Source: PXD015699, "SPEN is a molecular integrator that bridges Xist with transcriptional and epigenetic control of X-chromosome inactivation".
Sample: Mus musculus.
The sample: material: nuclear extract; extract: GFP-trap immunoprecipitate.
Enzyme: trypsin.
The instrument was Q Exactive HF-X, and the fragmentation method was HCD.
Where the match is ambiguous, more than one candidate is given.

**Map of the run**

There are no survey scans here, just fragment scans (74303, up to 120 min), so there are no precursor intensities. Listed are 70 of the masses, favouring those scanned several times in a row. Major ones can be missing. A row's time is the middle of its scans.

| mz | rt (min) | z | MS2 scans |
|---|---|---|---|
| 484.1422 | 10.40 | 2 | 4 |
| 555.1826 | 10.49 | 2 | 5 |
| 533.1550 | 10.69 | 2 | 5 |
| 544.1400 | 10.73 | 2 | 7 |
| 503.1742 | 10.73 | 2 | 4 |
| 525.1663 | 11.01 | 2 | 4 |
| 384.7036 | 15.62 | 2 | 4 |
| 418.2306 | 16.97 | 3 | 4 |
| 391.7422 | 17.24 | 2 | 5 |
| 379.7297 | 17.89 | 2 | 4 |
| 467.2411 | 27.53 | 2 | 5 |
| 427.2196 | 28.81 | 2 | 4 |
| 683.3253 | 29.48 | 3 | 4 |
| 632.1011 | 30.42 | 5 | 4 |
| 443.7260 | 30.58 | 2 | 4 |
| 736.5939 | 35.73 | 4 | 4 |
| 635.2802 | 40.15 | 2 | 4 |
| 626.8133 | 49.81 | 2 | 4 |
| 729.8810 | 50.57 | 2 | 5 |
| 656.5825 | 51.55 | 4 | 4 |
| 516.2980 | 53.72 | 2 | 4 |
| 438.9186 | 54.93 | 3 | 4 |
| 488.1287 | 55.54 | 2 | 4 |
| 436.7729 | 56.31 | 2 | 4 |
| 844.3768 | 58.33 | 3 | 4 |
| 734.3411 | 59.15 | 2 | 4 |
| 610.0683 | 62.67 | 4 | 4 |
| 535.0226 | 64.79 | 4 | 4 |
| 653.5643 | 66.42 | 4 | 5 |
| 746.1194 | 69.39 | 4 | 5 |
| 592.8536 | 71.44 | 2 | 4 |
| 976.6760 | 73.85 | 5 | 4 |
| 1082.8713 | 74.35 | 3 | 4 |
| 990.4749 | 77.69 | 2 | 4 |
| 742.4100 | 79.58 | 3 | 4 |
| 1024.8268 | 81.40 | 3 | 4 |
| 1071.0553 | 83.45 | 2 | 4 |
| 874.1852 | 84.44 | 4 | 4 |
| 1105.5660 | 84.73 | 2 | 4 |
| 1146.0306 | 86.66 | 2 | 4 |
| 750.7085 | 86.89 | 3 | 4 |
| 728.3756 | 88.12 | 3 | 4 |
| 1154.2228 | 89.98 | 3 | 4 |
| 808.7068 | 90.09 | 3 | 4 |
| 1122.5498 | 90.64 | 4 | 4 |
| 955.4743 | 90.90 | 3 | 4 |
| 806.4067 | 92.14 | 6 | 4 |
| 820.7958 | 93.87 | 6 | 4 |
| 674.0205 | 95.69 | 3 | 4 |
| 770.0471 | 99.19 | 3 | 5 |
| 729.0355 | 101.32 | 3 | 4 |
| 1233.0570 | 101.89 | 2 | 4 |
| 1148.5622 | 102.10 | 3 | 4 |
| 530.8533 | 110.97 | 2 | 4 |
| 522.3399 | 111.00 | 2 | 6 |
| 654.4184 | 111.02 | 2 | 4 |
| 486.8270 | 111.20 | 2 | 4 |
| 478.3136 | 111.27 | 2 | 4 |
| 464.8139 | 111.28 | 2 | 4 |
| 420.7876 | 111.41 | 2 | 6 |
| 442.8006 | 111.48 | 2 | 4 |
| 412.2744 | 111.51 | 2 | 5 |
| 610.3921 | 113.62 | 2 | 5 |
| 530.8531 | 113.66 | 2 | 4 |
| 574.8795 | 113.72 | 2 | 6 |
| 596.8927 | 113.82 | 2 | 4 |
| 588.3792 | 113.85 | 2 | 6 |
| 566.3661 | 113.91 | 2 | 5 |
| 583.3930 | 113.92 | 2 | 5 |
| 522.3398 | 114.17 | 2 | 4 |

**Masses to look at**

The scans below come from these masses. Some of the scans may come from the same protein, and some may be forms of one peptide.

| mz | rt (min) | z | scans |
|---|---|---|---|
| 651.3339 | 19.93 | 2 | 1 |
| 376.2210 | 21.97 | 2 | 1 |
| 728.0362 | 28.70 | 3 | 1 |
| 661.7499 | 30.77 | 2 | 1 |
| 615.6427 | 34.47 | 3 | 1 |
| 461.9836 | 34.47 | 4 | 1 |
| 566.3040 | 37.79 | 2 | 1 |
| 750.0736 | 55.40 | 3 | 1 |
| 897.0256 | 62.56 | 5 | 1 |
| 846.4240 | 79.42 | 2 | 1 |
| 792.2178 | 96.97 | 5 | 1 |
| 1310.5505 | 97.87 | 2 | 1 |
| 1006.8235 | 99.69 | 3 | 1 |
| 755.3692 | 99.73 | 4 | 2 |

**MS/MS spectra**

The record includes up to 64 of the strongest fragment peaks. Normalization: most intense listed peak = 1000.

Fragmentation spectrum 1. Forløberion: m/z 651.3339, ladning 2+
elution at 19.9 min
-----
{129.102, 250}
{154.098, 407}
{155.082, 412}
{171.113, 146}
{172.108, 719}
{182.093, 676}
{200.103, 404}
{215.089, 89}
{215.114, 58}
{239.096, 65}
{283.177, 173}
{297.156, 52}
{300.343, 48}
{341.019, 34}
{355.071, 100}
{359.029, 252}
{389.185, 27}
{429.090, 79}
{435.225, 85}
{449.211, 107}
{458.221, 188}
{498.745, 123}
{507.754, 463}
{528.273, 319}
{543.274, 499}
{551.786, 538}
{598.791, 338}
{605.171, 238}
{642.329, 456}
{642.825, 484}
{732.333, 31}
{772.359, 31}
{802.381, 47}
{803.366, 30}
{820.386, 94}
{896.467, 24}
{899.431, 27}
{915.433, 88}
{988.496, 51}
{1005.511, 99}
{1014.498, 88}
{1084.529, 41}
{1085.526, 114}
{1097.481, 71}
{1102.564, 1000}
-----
Peaks accounted for: no assignments
Peptide: no confident match

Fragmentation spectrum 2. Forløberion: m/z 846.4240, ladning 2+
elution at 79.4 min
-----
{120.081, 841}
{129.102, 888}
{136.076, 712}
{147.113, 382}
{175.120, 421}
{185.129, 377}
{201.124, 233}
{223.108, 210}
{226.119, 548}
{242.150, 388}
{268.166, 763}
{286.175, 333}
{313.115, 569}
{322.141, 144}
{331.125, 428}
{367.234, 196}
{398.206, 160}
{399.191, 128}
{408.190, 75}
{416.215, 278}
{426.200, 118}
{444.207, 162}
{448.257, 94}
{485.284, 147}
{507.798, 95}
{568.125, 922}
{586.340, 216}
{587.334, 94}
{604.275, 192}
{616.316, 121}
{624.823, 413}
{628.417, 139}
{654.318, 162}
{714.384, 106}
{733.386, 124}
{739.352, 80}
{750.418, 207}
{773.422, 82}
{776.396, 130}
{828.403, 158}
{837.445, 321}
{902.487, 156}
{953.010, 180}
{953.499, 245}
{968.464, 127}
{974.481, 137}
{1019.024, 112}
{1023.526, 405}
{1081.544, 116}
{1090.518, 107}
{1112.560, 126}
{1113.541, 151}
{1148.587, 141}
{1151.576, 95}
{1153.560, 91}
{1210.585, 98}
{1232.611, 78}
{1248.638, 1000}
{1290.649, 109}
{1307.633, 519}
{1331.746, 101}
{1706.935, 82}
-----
Peaks accounted for: 147.11 = y1 +K | 750.42 = y6 | 837.45 = y7 +S | 1023.53 = y8 +W | 1151.58 = y9 +Q | 1248.64 = y10 +P | 624.82 = y10++ | 331.13 = b4 | 444.21 = b5 +L | 129.10 = y1-H2O | 733.39 = y6-NH3 | 313.12 = b4-H2O | 426.20 = b5-H2O | 416.22 = a5 | 268.17 = int(GLP) | 120.08 = immonium F
Peptide: DASGLPQWSSQFLQK - confident, 99%

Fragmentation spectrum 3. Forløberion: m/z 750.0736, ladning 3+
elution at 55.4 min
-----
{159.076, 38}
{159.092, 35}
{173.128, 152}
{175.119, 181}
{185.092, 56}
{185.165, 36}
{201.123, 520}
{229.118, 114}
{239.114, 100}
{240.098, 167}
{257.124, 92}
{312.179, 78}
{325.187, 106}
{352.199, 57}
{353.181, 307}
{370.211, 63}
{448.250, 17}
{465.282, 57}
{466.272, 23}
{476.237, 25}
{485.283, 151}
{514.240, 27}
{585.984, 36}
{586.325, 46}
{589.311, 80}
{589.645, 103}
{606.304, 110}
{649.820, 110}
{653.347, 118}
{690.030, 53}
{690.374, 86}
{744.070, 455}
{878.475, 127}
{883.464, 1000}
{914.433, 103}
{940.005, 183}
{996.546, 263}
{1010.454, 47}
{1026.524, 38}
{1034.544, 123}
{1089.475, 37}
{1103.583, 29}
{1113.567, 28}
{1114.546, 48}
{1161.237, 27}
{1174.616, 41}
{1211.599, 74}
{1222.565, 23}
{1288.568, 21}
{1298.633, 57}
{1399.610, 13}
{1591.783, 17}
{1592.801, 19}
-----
Peaks accounted for: 175.12 = y1 +R | 883.46 = y15++ | 940.01 = y16++ +L | 996.55 = y17++ +L | 257.12 = b2 +QQ | 370.21 = b3 +L | 239.11 = b2-H2O | 240.10 = b2-NH3 | 352.20 = b3-H2O | 353.18 = b3-NH3 | 465.28 = b4-H2O | 744.07 = parent-H2O+++ | 325.19 = int(NPL)
Peptide: QQLLPELVRNGDEENPLKR - possible, 60%

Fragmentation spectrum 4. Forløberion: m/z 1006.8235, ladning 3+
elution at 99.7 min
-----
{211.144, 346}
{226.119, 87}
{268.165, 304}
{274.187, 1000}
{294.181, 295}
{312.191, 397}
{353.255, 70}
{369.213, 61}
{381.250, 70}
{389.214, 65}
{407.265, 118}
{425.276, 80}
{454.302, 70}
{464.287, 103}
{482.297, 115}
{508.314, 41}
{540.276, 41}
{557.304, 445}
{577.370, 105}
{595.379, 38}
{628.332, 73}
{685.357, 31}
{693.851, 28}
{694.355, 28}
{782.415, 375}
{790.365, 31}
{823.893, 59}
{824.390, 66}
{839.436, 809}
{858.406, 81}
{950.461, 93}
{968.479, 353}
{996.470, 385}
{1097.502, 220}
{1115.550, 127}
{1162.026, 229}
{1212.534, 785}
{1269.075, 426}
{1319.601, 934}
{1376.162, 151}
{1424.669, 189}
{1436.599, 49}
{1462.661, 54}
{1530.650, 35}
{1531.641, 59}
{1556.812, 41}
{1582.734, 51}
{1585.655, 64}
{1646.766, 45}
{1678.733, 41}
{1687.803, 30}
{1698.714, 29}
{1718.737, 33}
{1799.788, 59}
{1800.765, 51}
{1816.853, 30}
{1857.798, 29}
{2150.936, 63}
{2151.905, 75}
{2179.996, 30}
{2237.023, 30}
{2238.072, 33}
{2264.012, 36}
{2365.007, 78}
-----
Peaks accounted for: 274.19 = y2 +VR | 389.21 = y3 +D | 557.30 = y5 +PA | 685.36 = y6 +Q | 782.42 = y7 +P | 839.44 = y8 +G | 968.48 = y9 +E | 1115.55 = y10 +F | 1462.66 = y13 +MES | 996.47 = y17++ | 1097.50 = y19++ +SD | 1162.03 = y20++ +E | 1212.53 = y21++ +T | 1269.08 = y22++ +I | 1319.60 = y23++ +T | 1376.16 = y24++ +I | 1424.67 = y25++ +P | 268.17 = b3 +GLP | 381.25 = b4 +I | 482.30 = b5 +T | 595.38 = b6 +I | 1556.81 = b14 | 1816.85 = b16 +ME | 2180.00 = b19 +SFE | 2237.02 = b20 +G | 540.28 = y5-NH3 | 950.46 = y9-H2O | 464.29 = b5-H2O | 577.37 = b6-H2O | 353.26 = a4 | 454.30 = a5 | 211.14 = int(LP) | 226.12 = int(PQ) | 294.18 = int(PIT-H2O) | 312.19 = int(PIT) | 425.28 = int(LPIT)
Peptide: GLPITITESDIREMMESFEGPQPADVR - confident, 99%

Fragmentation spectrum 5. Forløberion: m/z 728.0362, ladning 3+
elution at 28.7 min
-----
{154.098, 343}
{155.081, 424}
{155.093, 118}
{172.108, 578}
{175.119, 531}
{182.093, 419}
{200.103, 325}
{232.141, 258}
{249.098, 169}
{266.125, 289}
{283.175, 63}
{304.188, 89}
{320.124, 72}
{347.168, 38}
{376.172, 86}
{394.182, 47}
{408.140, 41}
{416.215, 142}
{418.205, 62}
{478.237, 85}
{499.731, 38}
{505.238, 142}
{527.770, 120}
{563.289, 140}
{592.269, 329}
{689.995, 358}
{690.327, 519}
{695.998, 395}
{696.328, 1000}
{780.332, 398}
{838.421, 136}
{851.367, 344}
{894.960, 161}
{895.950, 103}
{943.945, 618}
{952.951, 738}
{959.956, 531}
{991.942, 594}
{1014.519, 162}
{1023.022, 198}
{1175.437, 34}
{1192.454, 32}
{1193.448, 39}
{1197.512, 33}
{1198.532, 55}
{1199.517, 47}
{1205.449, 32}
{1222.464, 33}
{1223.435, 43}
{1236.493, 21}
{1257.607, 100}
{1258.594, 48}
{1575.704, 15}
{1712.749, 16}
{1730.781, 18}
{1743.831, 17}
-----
Peaks accounted for: 175.12 = y1 +R | 304.19 = y4++ +IYR | 838.42 = y13++ | 894.96 = y14++ +L | 1023.02 = y16++ +QQ | 266.13 = b2 +HQ | 394.18 = b3 +Q | 249.10 = b2-NH3 | 376.17 = b3-H2O
Peptide: HQQLSDLHKQNMDIYRR - probable, 90%

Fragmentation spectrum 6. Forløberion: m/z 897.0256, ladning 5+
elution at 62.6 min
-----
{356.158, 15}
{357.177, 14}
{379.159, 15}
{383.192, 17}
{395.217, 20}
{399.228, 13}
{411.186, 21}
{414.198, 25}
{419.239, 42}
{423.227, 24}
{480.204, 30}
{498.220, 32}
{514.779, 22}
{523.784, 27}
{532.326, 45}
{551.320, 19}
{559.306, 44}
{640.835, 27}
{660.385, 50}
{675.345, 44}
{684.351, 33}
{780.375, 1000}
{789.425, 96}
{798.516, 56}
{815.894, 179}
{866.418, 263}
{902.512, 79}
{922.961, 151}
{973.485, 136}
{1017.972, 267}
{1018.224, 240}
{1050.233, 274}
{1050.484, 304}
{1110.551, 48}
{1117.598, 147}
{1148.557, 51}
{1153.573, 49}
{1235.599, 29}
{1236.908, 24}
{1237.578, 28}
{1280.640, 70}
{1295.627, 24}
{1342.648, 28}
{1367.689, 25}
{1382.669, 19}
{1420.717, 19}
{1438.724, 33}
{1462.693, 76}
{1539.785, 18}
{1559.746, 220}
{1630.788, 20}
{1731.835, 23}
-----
Peaks accounted for: no assignments
Peptide: no confident match
Seems to contain ions of: PAHILQEISGAYSATTTITAPPSGGQQNGGEKFEK [z=4] - 419.24 = b4 | 532.33 = b5 | 551.32 = y4 | 660.39 = b6 | 789.43 = b7 | 902.51 = b8 | 1117.60 = b11 | 1367.69 = b13 | 1438.72 = b14 | 1462.69 = y14 | 1539.79 = b15 | 1559.75 = y15 | 1630.79 = y16 | 1731.84 = y17

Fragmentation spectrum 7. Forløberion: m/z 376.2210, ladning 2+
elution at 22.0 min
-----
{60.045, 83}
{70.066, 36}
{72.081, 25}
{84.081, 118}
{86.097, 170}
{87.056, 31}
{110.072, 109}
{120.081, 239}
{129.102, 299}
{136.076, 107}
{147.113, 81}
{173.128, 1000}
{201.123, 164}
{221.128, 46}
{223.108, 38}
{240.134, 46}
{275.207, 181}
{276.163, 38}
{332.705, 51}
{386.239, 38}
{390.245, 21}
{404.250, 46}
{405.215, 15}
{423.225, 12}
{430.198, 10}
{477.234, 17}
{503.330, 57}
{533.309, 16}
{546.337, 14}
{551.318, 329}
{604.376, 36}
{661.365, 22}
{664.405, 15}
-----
Peaks accounted for: 147.11 = y1 +K | 404.25 = y4 +SLG | 551.32 = y5 +F | 276.16 = y5++ | 201.12 = b2 +LS | 129.10 = y1-H2O | 386.24 = y4-H2O | 533.31 = y5-H2O | 173.13 = a2 | 405.22 = int(FSLG) | 60.05 = immonium S | 84.08 = immonium K-NH3 | 86.10 = immonium L/I | 120.08 = immonium F
Peptide: LSFSLGK - unlikely, 25%

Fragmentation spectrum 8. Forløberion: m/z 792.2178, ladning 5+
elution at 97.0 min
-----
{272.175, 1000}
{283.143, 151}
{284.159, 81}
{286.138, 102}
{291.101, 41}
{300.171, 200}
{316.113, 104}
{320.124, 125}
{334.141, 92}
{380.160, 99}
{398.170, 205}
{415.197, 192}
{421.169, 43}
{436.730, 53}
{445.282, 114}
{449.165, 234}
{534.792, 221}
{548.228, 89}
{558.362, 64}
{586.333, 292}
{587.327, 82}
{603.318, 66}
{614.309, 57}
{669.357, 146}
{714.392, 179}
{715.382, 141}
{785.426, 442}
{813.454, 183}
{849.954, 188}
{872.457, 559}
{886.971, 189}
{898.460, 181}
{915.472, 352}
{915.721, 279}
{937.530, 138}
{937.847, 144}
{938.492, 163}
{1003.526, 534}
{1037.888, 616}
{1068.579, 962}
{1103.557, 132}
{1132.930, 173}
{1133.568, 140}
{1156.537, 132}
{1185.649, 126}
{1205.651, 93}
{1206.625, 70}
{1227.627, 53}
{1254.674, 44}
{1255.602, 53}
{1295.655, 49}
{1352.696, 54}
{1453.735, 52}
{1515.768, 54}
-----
Peaks accounted for: 785.43 = y7 | 872.46 = y8 +S | 436.73 = y8++ | 1068.58 = y10 +PV | 534.79 = y10++ | 1205.65 = y11 +H | 603.32 = y11++ | 1352.70 = y12 +F | 1453.74 = y13 +T | 898.46 = y16++ +DNI | 1003.53 = y18++ +PI | 669.36 = y18+++ | 937.53 = y25+++ | 300.17 = b2 +WL | 415.20 = b3 +D | 272.18 = a2 | 284.16 = int(PVS) | 286.14 = int(GEV) | 320.12 = int(DFG) | 334.14 = int(FGE) | 449.17 = int(DFGE)
Peptide: WLDFGEVATQEALKLIHPIDNITFHPVSPVVNNSR - probable, 90%

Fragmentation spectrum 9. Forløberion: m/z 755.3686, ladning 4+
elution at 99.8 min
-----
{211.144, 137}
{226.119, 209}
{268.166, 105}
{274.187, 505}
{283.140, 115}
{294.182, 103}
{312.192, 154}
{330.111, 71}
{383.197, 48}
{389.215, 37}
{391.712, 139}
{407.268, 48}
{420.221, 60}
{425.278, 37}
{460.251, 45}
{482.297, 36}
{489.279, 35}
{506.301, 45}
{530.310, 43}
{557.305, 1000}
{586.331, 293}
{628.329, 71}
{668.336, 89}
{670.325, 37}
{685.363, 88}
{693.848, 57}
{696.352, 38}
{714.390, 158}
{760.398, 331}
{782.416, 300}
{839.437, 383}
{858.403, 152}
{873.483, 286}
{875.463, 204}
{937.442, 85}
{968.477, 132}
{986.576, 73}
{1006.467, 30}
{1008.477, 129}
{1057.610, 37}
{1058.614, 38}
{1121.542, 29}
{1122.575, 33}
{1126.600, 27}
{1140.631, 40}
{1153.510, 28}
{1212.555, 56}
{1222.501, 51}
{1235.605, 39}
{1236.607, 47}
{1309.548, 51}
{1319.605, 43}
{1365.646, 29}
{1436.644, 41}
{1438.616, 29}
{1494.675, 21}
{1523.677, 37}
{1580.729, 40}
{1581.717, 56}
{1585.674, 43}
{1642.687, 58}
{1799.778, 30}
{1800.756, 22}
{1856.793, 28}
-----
Same neutral mass as scan 4, in a different charge state and at about the same time. Shared peaks include scan 4's y3, y5, y6, y7, y8, y9, y21++ and y23++.
Peaks accounted for: 274.19 = y2 +VR | 389.22 = y3 +D | 460.25 = y4 +A | 557.31 = y5 +P | 685.36 = y6 +Q | 782.42 = y7 +P | 391.71 = y7++ | 839.44 = y8 +G | 420.22 = y8++ | 968.48 = y9 +E | 1212.56 = y21++ | 1319.61 = y23++ +TI | 268.17 = b3 +GLP | 482.30 = b5 +IT | 668.34 = y6-NH3 | 383.20 = y7-NH3++ | 1153.51 = y20-NH3++ | 211.14 = int(LP) | 226.12 = int(PQ) | 283.14 = int(GPQ) | 294.18 = int(PIT-H2O) | 312.19 = int(PIT) | 425.28 = int(LPIT)
Peptide: GLPITITESDIREMMESFEGPQPADVR - confident, 99%

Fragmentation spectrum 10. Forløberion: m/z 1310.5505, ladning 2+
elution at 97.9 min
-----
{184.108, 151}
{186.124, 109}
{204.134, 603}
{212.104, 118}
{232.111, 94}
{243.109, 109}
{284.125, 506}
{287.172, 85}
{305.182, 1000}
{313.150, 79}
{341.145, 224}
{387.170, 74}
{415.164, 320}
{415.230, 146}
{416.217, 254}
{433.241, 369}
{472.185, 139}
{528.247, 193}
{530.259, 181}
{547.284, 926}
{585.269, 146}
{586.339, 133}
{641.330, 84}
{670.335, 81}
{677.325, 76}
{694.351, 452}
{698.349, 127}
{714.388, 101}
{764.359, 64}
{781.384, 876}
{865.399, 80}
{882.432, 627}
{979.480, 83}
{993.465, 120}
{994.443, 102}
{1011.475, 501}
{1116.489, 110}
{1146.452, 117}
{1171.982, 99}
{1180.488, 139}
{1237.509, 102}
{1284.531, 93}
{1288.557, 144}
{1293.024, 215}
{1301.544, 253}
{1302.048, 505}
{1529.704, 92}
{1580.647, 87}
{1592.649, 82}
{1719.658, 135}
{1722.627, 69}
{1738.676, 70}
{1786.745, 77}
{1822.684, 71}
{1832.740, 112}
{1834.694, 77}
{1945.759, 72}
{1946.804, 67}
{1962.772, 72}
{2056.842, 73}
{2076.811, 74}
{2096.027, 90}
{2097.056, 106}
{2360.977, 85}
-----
Peaks accounted for: 204.13 = y2 +GK | 305.18 = y3 +T | 433.24 = y4 +Q | 547.28 = y5 +N | 694.35 = y6 +F | 781.38 = y7 +S | 882.43 = y8 +T | 1011.48 = y9 +E | 1738.68 = b15 | 186.12 = y2-H2O | 287.17 = y3-H2O | 415.23 = y4-H2O | 416.22 = y4-NH3 | 530.26 = y5-NH3 | 677.33 = y6-NH3 | 764.36 = y7-NH3 | 865.40 = y8-NH3 | 993.47 = y9-H2O | 994.44 = y9-NH3 | 1237.51 = y22-H2O++ | 1822.68 = b16-NH3 | 232.11 = a2 | 1301.54 = parent-H2O++ | 1302.05 = parent-NH3++ | 212.10 = int(GPG) | 243.11 = int(NQ) | 284.13 = int(PGE) | 341.15 = int(GPGE)
Peptide: QMCFD[Dehydrated]WGPGEM[Oxidation]LLCETSFNQTGK - unlikely, 15% / QMCFDWGPGE[Dehydrated]M[Oxidation]LLCETSFNQTGK - unlikely, 15%
Localization is not certain.

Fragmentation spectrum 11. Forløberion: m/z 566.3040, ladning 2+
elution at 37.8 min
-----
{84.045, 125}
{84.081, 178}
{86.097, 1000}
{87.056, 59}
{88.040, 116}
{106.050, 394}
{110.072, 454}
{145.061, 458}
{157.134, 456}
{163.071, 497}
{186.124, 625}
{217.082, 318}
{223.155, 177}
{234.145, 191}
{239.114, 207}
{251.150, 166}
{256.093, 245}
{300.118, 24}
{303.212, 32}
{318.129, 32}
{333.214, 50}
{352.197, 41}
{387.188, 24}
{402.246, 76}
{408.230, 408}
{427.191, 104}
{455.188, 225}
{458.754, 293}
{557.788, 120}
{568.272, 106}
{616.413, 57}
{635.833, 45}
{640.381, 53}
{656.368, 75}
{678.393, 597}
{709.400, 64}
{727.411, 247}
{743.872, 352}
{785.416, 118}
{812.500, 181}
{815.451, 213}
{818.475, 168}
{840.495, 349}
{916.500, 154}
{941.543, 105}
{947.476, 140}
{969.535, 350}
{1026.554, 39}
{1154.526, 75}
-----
Peaks accounted for: 106.05 = y1 +S | 163.07 = y2 +G | 947.48 = y9 | 640.38 = b6 | 727.41 = b7 +S | 840.50 = b8 +L | 969.54 = b9 +E | 1026.55 = b10 +G | 88.04 = y1-H2O | 145.06 = y2-H2O | 387.19 = y4-H2O | 709.40 = b7-H2O | 157.13 = a2 | 812.50 = a8 | 941.54 = a9 | 557.79 = parent-NH3++ | 84.05 = immonium E-H2O | 86.10 = immonium L/I
Peptide: AIIREGSLEGS - confident, 99%

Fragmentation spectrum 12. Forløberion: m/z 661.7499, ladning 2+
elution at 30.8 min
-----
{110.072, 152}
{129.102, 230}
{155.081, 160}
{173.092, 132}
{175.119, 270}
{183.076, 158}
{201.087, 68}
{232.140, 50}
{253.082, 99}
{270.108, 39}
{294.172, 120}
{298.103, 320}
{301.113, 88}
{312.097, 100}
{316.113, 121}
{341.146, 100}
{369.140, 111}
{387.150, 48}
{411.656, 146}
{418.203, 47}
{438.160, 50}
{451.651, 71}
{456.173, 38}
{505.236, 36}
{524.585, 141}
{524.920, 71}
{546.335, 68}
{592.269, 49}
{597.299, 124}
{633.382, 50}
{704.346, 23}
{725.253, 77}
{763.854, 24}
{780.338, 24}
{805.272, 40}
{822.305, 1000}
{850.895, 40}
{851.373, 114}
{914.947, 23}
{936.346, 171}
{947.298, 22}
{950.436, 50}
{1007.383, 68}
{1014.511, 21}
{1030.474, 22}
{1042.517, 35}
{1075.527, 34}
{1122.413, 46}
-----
Peaks accounted for: 175.12 = y1 +R | 725.25 = y7 | 822.31 = y8 +P | 411.66 = y8++ | 936.35 = y9 +N | 1007.38 = y10 +A | 1122.41 = y11 +D | 201.09 = b2 +EA | 316.11 = b3 +D | 387.15 = b4 +A | 805.27 = y8-NH3 | 183.08 = b2-H2O | 298.10 = b3-H2O | 369.14 = b4-H2O | 173.09 = a2 | 301.11 = int(DAN)
Peptide: EADANPS[Dehydrated]CAGM[Oxidation]CR - likely, 80%

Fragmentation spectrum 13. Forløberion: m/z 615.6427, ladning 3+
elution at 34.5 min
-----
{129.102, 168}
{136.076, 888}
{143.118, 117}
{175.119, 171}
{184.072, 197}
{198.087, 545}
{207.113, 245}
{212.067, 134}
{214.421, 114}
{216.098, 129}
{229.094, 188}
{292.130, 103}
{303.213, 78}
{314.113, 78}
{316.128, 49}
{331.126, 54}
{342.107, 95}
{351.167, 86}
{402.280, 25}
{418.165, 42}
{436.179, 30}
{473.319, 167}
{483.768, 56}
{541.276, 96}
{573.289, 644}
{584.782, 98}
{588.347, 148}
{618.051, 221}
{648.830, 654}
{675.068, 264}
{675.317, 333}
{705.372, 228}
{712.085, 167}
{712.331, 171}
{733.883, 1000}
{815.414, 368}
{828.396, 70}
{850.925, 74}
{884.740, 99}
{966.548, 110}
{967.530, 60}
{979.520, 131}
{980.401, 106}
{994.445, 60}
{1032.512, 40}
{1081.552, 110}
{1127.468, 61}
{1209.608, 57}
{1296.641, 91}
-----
Peaks accounted for: 303.21 = y2 +RK | 402.28 = y3 +V | 473.32 = y4 +A | 588.35 = y5 +D | 966.55 = y8 +SYK | 483.77 = y8++ | 1081.55 = y9 +D | 541.28 = y9++ | 1209.61 = y11 +GA | 1296.64 = y12 +S | 648.83 = y12++ | 705.37 = y13++ +L | 733.88 = y14++ +G | 815.41 = y15++ +Y | 850.93 = y16++ +A | 216.10 = b3 +GSA | 436.18 = b5 +YG | 129.10 = y1-H2O | 198.09 = b3-H2O | 418.17 = b5-H2O | 675.32 = b8-H2O | 292.13 = int(AYG) | 331.13 = int(SGAD) | 136.08 = immonium Y
Peptide: GSAYGLSGADSYKDAVRK - confident, 99%

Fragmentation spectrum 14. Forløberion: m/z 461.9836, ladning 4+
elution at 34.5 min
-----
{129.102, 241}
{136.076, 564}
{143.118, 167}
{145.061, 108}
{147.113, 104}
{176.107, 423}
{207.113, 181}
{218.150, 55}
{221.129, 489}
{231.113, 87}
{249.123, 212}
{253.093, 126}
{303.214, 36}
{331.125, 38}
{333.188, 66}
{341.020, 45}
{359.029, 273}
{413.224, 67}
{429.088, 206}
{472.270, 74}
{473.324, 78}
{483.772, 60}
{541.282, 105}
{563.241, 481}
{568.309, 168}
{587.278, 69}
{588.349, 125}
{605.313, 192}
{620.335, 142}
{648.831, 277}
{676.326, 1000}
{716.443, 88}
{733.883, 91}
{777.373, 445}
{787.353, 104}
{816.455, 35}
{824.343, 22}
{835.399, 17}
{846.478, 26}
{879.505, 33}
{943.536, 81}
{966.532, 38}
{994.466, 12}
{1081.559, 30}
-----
The same neutral mass as scan 13, in a different charge state and at about the same time. Recurring here: scan 13's y4, y5, y8, y8++, y9, y9++, y12++ and y14++.
Peaks accounted for: 147.11 = y1 +K | 303.21 = y2 +R | 473.32 = y4 +AV | 588.35 = y5 +D | 716.44 = y6 +K | 879.51 = y7 +Y | 966.53 = y8 +S | 483.77 = y8++ | 1081.56 = y9 +D | 541.28 = y9++ | 605.31 = y11++ +GA | 648.83 = y12++ +S | 733.88 = y14++ +GL | 145.06 = b2 +GS | 129.10 = y1-H2O | 331.13 = int(SGAD) | 136.08 = immonium Y
Peptide: GSAYGLSGADSYKDAVRK - confident, 99%
Probably mixed in: KNDPLPVSTVGTR [z=3] - 333.19 = y3 | 568.31 = b5 | 620.34 = y6 | 816.46 = y8

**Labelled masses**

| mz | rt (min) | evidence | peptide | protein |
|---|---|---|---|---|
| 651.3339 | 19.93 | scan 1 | unlabelled | - |
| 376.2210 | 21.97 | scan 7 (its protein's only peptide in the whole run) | LSFSLGK (only a guess) | Myo15b, if the peptide is right (rests on one peptide) |
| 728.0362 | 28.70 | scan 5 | HQQLSDLHKQNMDIYRR | Rbm5 |
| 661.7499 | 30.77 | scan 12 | EADANPS[Dehydrated]CAGM[Oxidation]CR (uncertain) | Nup85, if the peptide is right |
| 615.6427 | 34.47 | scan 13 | GSAYGLSGADSYKDAVRK | Rbm5 |
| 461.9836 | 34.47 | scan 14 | GSAYGLSGADSYKDAVRK | Rbm5 |
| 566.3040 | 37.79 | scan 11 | AIIREGSLEGS | Nup85 |
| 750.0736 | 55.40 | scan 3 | QQLLPELVRNGDEENPLKR (uncertain) | Rbm5, if the peptide is right |
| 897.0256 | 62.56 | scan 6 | unlabelled | - |
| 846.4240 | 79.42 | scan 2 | DASGLPQWSSQFLQK | Hmces |
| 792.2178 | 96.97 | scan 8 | WLDFGEVATQEALKLIHPIDNITFHPVSPVVNNSR | Hmces |
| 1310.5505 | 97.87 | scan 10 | QMCFD[Dehydrated]WGPGEM[Oxidation]LLCETSFNQTGK (only a guess) | Nup85, if the peptide is right |
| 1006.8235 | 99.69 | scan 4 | GLPITITESDIREMMESFEGPQPADVR | Rbm5 |
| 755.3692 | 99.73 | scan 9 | GLPITITESDIREMMESFEGPQPADVR | Rbm5 |

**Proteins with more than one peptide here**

- Scans 2 and 8: 2 peptides of Abasic site processing protein HMCES (Hmces, Q8R1M0). These scans cover residues 225-259 and 306-320 of its 353 residues.
- Scans 4, 5, 9, 13 and 14: 3 peptides of RNA-binding protein 5 (Rbm5, Q91YE7). These scans cover residues 104-130, 665-681 and 788-805 of its 815 residues. Scan 3 may belong here too.